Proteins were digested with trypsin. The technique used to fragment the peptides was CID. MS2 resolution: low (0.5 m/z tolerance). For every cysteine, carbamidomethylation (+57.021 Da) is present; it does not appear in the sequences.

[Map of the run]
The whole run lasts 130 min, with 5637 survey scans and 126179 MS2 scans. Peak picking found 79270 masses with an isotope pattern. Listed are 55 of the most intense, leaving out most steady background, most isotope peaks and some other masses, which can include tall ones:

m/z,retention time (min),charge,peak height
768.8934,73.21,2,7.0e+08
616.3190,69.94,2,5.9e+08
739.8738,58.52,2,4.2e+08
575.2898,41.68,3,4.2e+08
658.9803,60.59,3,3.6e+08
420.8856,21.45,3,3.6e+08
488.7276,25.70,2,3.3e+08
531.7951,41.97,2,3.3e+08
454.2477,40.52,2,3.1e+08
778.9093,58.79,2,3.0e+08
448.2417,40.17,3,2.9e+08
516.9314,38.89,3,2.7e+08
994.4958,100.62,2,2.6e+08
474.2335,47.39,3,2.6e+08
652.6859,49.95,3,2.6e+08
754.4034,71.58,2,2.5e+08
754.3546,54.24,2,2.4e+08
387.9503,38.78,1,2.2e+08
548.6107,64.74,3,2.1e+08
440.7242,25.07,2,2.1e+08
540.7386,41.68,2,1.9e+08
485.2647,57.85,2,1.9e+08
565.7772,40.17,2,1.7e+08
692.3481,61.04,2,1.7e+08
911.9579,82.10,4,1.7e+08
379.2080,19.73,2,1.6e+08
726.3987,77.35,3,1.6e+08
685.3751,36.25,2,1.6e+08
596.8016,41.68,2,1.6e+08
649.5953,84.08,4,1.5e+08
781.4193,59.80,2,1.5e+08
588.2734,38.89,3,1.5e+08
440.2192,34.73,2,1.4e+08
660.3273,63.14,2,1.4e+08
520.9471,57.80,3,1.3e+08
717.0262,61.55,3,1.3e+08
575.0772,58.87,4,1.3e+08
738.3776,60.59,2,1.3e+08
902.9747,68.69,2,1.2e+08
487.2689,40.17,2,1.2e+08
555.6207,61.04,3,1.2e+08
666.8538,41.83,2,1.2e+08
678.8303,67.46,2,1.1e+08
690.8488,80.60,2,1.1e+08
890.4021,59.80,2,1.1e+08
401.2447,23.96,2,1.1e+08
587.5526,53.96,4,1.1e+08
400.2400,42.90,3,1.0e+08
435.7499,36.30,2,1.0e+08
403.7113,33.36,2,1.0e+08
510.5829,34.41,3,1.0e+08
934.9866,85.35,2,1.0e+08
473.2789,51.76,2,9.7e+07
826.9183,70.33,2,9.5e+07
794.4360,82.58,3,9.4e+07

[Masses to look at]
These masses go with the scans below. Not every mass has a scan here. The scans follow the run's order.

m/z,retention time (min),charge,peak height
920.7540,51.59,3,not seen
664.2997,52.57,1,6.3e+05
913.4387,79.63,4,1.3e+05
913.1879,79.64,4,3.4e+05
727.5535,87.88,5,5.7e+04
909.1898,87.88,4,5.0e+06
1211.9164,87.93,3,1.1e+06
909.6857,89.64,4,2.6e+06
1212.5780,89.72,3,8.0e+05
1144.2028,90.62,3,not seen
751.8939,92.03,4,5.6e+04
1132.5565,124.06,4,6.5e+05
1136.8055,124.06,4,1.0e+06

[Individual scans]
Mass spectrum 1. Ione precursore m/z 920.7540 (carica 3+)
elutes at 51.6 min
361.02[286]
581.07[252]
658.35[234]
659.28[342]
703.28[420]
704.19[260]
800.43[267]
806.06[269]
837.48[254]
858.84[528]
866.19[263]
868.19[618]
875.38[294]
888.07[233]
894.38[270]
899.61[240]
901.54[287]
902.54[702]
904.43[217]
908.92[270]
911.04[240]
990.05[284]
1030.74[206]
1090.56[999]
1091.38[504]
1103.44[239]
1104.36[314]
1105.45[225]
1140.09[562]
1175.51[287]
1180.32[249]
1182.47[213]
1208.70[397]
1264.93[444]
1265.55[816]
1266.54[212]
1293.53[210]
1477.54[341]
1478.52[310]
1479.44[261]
Matched peaks: {"581.07": "b6", "703.28": "y6", "806.06": "y21³⁺", "837.48": "y15-H2O²⁺", "868.19": "y23³⁺", "875.38": "y8", "911.04": "y16²⁺", "1090.56": "y19²⁺", "1140.09": "y20²⁺", "1182.47": "b11", "1208.70": "y21²⁺", "1265.55": "b23²⁺", "1293.53": "b24²⁺ or b12-H2O"}
Best hit: ASGEHVTEEEIESLMKDGDKNNDGR
Confidence in the match: good, 90%

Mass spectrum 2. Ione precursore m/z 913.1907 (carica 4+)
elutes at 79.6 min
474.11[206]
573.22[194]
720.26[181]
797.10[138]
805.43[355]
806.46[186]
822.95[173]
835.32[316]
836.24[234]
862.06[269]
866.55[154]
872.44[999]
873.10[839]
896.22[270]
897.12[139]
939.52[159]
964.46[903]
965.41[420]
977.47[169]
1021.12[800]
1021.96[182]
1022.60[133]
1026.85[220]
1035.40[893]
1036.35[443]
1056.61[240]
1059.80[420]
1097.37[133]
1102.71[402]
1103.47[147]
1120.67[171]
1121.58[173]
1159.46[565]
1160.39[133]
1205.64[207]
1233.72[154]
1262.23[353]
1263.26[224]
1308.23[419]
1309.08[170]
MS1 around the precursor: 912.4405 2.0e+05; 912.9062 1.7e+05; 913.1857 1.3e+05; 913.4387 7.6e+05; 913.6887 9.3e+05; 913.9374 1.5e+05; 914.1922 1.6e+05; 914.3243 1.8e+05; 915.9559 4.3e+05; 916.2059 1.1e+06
Matched peaks: {"474.11": "y4", "573.22": "y5", "720.26": "y6", "805.43": "b13²⁺", "822.95": "b21³⁺", "835.32": "y7", "862.06": "b14²⁺", "872.44": "y23³⁺", "896.22": "b23³⁺ or b15-H2O²⁺", "964.46": "y8 or y17²⁺", "977.47": "b25³⁺", "1021.12": "y18²⁺", "1035.40": "b8", "1036.35": "b8 M+1", "1056.61": "y19²⁺", "1102.71": "b28³⁺", "1120.67": "y20²⁺", "1121.58": "b29³⁺", "1159.46": "b30³⁺", "1233.72": "b21²⁺", "1262.23": "b22²⁺", "1308.23": "y23²⁺"}
Best hit: KIEFEQFLPMM(+15.99)QAISNNKDQGGYEDFVEGLR
Confidence in the match: tentative, 55%
Lower-ranked matches: KIEFEQFLPM(+15.99)MQAISNNKDQGGYEDFVEGLR - tentative, 40%

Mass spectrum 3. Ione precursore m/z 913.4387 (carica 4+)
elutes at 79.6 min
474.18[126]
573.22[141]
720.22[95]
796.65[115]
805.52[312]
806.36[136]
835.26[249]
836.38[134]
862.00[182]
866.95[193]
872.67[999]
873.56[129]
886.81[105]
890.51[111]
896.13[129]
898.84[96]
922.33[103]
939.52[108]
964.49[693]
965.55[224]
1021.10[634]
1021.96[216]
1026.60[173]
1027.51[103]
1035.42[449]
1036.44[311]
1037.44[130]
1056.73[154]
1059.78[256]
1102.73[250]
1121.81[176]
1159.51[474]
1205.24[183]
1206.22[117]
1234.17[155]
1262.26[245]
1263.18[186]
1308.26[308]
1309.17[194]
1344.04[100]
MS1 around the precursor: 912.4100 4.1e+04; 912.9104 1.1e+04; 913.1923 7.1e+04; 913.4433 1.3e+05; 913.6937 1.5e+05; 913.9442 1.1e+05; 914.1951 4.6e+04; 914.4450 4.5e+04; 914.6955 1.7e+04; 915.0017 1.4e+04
Matched peaks: {"474.18": "y4", "573.22": "y5", "720.22": "y6", "805.52": "b13²⁺", "835.26": "y7", "836.38": "y7 M+1", "862.00": "b14²⁺", "872.67": "y23³⁺", "922.33": "b7", "964.49": "y8 or y17²⁺", "1021.10": "y18²⁺", "1026.60": "b26³⁺", "1035.42": "b8", "1036.44": "b8 M+1", "1056.73": "y19²⁺", "1059.78": "b27³⁺", "1102.73": "b28³⁺", "1159.51": "b30³⁺", "1205.24": "b20²⁺", "1262.26": "b22²⁺", "1308.26": "y23²⁺", "1344.04": "b23²⁺"}
Best hit: KIEFEQFLPMM(+15.99)QAISNNKDQGGYEDFVEGLR as its M+1 isotope
Confidence in the match: good, 85%

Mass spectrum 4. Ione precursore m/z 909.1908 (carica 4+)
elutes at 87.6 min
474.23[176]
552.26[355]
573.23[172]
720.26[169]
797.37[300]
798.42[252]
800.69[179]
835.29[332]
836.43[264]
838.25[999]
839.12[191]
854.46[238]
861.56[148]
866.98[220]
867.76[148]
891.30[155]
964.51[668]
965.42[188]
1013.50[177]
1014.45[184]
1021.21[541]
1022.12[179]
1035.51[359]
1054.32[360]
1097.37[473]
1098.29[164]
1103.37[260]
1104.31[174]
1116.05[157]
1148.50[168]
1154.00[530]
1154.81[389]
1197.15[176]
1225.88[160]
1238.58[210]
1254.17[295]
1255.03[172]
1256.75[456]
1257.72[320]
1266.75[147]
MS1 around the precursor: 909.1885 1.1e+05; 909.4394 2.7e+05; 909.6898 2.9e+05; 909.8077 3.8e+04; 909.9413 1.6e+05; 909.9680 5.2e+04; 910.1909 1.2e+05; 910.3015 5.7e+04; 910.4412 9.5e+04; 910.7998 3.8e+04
Matched peaks: {"474.23": "y4", "573.23": "y5", "720.26": "y6", "797.37": "b13²⁺", "835.29": "y7", "964.51": "y8 or y17²⁺", "1021.21": "y18²⁺", "1035.51": "b8", "1054.32": "b27³⁺", "1097.37": "b28³⁺", "1154.00": "b30³⁺", "1197.15": "b20²⁺", "1225.88": "b21²⁺", "1254.17": "b22²⁺"}
Best hit: KIEFEQFLPMMQAISNNKDQGGYEDFVEGLR
Confidence in the match: good, 90%

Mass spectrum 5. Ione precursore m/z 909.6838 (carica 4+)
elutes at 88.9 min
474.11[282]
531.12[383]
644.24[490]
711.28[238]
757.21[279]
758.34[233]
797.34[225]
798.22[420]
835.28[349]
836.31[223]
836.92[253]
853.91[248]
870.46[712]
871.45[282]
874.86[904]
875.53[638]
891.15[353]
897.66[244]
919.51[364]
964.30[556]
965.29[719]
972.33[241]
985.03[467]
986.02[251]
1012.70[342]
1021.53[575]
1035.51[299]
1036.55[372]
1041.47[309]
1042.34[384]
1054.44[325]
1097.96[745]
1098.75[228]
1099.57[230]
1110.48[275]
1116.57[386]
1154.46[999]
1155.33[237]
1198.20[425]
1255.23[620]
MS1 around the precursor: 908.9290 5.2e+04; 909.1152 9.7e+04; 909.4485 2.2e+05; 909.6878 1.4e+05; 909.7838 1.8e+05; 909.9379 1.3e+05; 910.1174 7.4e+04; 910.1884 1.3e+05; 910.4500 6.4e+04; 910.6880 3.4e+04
Matched peaks: {"474.11": "y4", "757.21": "b6-H2O", "797.34": "b13²⁺", "835.28": "y7", "836.31": "y7 M+1", "836.92": "b22³⁺", "853.91": "b14²⁺", "891.15": "b23³⁺", "897.66": "b15²⁺", "964.30": "y8", "965.29": "y17²⁺", "972.33": "b25³⁺", "1021.53": "y18²⁺", "1035.51": "b8", "1054.44": "b27³⁺", "1110.48": "y9-NH3 or b29-H2O³⁺", "1116.57": "b29³⁺", "1154.46": "b30³⁺"}
Best hit: KIEFEQFLPMMQAISN(+0.98)NKDQGGYEDFVEGLR as its M+1 isotope
Confidence in the match: speculative, 30%
Lower-ranked matches: KIEFEQFLPMMQAISN(+0.98)N(+0.98)KDQGGYEDFVEGLR - speculative, 20%; KIEFEQFLPMMQAISNN(+0.98)KDQ(+0.98)GGYEDFVEGLR - speculative, 10%; KIEFEQFLPMMQAISN(+0.98)NKDQ(+0.98)GGYEDFVEGLR - speculative, 10%

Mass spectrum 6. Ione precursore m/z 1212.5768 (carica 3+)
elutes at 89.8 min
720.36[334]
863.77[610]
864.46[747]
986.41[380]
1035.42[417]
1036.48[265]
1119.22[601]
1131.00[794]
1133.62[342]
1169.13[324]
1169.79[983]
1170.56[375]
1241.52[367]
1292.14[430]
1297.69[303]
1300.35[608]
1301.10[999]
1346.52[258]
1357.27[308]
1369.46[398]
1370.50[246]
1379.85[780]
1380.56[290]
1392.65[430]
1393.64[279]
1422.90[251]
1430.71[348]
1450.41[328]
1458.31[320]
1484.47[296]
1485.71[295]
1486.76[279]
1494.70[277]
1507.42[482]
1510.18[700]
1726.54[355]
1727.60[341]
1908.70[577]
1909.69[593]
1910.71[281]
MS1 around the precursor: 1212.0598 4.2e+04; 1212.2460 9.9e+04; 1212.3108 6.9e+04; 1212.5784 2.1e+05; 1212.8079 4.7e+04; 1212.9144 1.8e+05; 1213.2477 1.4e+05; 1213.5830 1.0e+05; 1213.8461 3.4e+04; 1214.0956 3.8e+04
Matched peaks: {"720.36": "y6", "864.46": "y15²⁺", "1035.42": "b8", "1036.48": "b8 M+1", "1133.62": "b19²⁺", "1169.79": "y30³⁺", "1241.52": "y11", "1300.35": "y23²⁺", "1357.27": "y24²⁺", "1369.46": "y12", "1370.50": "y12 M+1", "1430.71": "y25²⁺", "1458.31": "b25²⁺", "1484.47": "y13", "1494.70": "y26²⁺"}
Best hit: KIEFEQFLPMMQAISNN(+0.98)KDQGGYEDFVEGLR as its M+1 isotope
Confidence in the match: fair, 70%
Lower-ranked matches: KIEFEQFLPMMQ(+0.98)AISNNKDQGGYEDFVEGLR as its M+1 isotope - speculative, 15%

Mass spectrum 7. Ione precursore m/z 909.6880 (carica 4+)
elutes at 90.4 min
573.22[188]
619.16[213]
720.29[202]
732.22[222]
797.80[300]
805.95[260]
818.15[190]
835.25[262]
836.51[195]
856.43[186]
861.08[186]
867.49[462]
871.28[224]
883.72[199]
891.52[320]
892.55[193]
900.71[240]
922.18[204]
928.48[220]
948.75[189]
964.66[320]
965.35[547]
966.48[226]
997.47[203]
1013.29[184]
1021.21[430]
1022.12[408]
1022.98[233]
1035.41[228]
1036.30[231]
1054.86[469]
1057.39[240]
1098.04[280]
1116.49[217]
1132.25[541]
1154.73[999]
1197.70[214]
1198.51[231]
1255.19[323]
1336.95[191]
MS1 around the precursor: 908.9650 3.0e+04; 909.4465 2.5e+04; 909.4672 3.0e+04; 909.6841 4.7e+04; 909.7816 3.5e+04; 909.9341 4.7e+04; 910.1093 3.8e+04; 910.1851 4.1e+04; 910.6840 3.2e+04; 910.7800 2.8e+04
Matched peaks: {"573.22": "y5", "720.29": "y6", "797.80": "b13²⁺", "818.15": "b21³⁺ or y7-NH3", "835.25": "y7", "891.52": "b23³⁺", "922.18": "b7 or y16²⁺", "965.35": "y17²⁺", "1035.41": "b8", "1054.86": "b27³⁺", "1057.39": "y19²⁺", "1098.04": "b28³⁺", "1132.25": "y29³⁺ or b9", "1154.73": "b30³⁺", "1198.51": "b20²⁺", "1255.19": "b22²⁺", "1336.95": "b23²⁺"}
Best hit: KIEFEQFLPMMQAISN(+0.98)N(+0.98)KDQGGYEDFVEGLR
Confidence in the match: speculative, 20%
Lower-ranked matches: KIEFEQFLPMMQAISN(+0.98)NKDQ(+0.98)GGYEDFVEGLR - speculative, 15%; KIEFEQFLPMMQAISNN(+0.98)KDQ(+0.98)GGYEDFVEGLR - speculative, 15%; KIEFEQFLPMMQAISN(+0.98)NKDQGGYEDFVEGLR as its M+1 isotope - speculative, 15%

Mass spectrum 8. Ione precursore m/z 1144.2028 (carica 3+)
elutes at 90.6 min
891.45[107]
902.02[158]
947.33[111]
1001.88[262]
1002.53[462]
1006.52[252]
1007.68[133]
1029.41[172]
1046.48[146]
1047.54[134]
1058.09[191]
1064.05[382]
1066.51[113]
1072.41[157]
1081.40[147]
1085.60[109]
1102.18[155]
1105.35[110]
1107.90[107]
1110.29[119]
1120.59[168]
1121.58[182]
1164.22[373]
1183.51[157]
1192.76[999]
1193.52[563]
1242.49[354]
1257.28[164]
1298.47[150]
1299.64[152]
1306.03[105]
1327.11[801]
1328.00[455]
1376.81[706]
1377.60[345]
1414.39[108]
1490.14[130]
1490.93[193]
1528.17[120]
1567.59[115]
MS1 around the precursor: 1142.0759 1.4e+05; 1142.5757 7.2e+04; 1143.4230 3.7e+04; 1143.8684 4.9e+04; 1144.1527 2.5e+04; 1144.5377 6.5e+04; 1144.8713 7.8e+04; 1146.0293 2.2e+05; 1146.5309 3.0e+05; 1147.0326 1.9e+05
Matched peaks: {"891.45": "y16²⁺", "947.33": "b9", "1006.52": "y18²⁺", "1046.48": "b10", "1064.05": "y19²⁺", "1085.60": "b11-H2O", "1120.59": "y20²⁺", "1164.22": "y21²⁺", "1183.51": "y11-H2O or y22-H2O²⁺", "1192.76": "y22²⁺", "1242.49": "y23²⁺", "1298.47": "y24²⁺ or y12-H2O", "1299.64": "y12-NH3", "1327.11": "y25²⁺", "1376.81": "y26²⁺", "1490.14": "y28²⁺"}
Best hit: SSYLNIVGLVGSIDN(+0.98)DFCGTDMTIGTDSALHR as its M+1 isotope
Confidence in the match: good, 90%

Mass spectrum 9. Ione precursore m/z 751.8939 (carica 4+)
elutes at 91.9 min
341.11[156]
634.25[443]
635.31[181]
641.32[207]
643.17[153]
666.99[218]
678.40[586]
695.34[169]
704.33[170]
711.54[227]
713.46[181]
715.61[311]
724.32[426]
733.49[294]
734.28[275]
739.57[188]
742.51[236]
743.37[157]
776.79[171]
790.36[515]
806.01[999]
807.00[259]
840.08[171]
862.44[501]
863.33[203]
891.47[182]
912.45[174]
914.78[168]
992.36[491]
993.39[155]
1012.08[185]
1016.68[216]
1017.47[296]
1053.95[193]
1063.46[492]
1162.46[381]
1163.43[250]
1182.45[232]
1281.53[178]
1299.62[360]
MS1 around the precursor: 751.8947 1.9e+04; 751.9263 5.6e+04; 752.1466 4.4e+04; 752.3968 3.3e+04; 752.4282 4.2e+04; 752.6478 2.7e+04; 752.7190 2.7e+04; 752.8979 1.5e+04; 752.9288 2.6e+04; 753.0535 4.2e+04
Matched peaks: {"643.17": "b6", "666.99": "y11²⁺", "678.40": "y17³⁺", "724.32": "y12²⁺", "806.01": "y13²⁺", "862.44": "y14²⁺", "912.45": "y15²⁺", "1017.47": "y17²⁺", "1182.45": "b11", "1281.53": "b12"}
Best hit: FDLGPLLSEPLVLYN(+0.98)QNLSNRPSFNR
Confidence in the match: speculative, 30%
Lower-ranked matches: FDLGPLLSEPLVLYNQNLSNRPSFN(+0.98)R - speculative, 20%; FDLGPLLSEPLVLYNQNLSN(+0.98)RPSFNR - speculative, 15%; FDLGPLLSEPLVLYNQN(+0.98)LSNRPSFNR - speculative, 10%

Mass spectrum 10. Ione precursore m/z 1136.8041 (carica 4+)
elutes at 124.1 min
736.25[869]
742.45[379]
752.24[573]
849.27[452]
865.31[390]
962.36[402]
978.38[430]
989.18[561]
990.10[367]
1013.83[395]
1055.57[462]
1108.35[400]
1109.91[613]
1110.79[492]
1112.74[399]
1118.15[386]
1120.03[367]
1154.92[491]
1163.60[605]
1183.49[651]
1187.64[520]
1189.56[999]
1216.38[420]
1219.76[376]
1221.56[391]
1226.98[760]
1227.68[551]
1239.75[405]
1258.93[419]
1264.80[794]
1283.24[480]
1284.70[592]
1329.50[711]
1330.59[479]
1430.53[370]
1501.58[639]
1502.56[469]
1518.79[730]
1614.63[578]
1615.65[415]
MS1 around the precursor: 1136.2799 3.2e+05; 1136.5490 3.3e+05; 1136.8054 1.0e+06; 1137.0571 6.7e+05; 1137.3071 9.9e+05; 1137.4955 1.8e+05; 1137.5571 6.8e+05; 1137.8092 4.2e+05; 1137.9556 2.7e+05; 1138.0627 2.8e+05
Matched peaks: {"752.24": "y6", "865.31": "y7", "978.38": "y8", "1109.91": "b19²⁺", "1120.03": "y19²⁺", "1163.60": "y20²⁺", "1216.38": "b10", "1219.76": "y21²⁺", "1284.70": "y22²⁺", "1329.50": "b11", "1330.59": "b11 M+1", "1430.53": "b12", "1501.58": "b13", "1502.56": "b13 M+1", "1518.79": "b26²⁺", "1614.63": "b14", "1615.65": "b14 M+1"}
Best hit: LDNLQQEIDFLTALYQAELSQ(+0.98)MQTQISETNVILSM(+15.99)DNNR
Confidence in the match: speculative, 10%
Lower-ranked matches: LDNLQQEIDFLTALYQAELSQMQTQ(+0.98)ISETNVILSM(+15.99)DNNR - speculative, 10%; LDNLQQEIDFLTALYQAELSQMQ(+0.98)TQISETNVILSM(+15.99)DNNR - speculative, 10%

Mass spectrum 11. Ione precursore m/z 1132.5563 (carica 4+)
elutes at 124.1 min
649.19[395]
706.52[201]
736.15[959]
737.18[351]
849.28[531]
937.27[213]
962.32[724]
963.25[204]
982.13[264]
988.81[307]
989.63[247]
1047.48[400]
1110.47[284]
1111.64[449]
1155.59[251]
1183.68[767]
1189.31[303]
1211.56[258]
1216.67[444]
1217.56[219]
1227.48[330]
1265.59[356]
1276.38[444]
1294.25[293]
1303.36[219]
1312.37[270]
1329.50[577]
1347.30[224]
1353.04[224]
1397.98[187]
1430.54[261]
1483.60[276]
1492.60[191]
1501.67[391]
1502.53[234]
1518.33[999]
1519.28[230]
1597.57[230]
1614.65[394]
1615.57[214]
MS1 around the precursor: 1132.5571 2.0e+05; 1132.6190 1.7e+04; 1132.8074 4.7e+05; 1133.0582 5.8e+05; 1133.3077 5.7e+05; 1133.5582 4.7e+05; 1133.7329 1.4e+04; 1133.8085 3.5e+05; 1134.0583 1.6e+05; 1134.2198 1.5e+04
Matched peaks: {"649.19": "y5", "736.15": "y6", "737.18": "y6 M+1", "849.28": "y7", "937.27": "b8-NH3", "962.32": "y8", "963.25": "y8 M+1", "982.13": "y17²⁺", "1047.48": "y18²⁺", "1110.47": "b19²⁺", "1111.64": "y19²⁺", "1211.56": "y21²⁺", "1276.38": "y11 or y22²⁺", "1329.50": "b11", "1347.30": "b23²⁺", "1397.98": "b24²⁺", "1430.54": "b12", "1483.60": "b13-H2O", "1492.60": "y13", "1501.67": "b13", "1502.53": "b13 M+1", "1518.33": "b26²⁺", "1614.65": "b14", "1615.57": "b14 M+1"}
Best hit: LDNLQQEIDFLTALYQAELSQMQTQISETNVILSMDNNR
Confidence in the match: good, 90%

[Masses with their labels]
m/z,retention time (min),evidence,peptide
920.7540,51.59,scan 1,ASGEHVTEEEIESLMKDGDKNNDGR
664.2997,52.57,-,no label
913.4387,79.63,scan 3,KIEFEQFLPMM(+15.99)QAISNNKDQGGYEDFVEGLR as its M+1 isotope
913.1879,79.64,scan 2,KIEFEQFLPMM(+15.99)QAISNNKDQGGYEDFVEGLR (site uncertain)
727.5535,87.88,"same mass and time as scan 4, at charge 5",KIEFEQFLPMMQAISNNKDQGGYEDFVEGLR
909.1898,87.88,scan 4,KIEFEQFLPMMQAISNNKDQGGYEDFVEGLR
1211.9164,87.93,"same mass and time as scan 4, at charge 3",KIEFEQFLPMMQAISNNKDQGGYEDFVEGLR
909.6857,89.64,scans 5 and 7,KIEFEQFLPMMQAISN(+0.98)NKDQGGYEDFVEGLR as its M+1 isotope (only a guess)
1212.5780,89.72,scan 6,KIEFEQFLPMMQAISNN(+0.98)KDQGGYEDFVEGLR as its M+1 isotope (uncertain)
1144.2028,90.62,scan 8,SSYLNIVGLVGSIDN(+0.98)DFCGTDMTIGTDSALHR as its M+1 isotope
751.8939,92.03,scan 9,FDLGPLLSEPLVLYN(+0.98)QNLSNRPSFNR (only a guess)
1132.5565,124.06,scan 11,LDNLQQEIDFLTALYQAELSQMQTQISETNVILSMDNNR
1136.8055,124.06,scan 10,LDNLQQEIDFLTALYQAELSQ(+0.98)MQTQISETNVILSM(+15.99)DNNR (only a guess)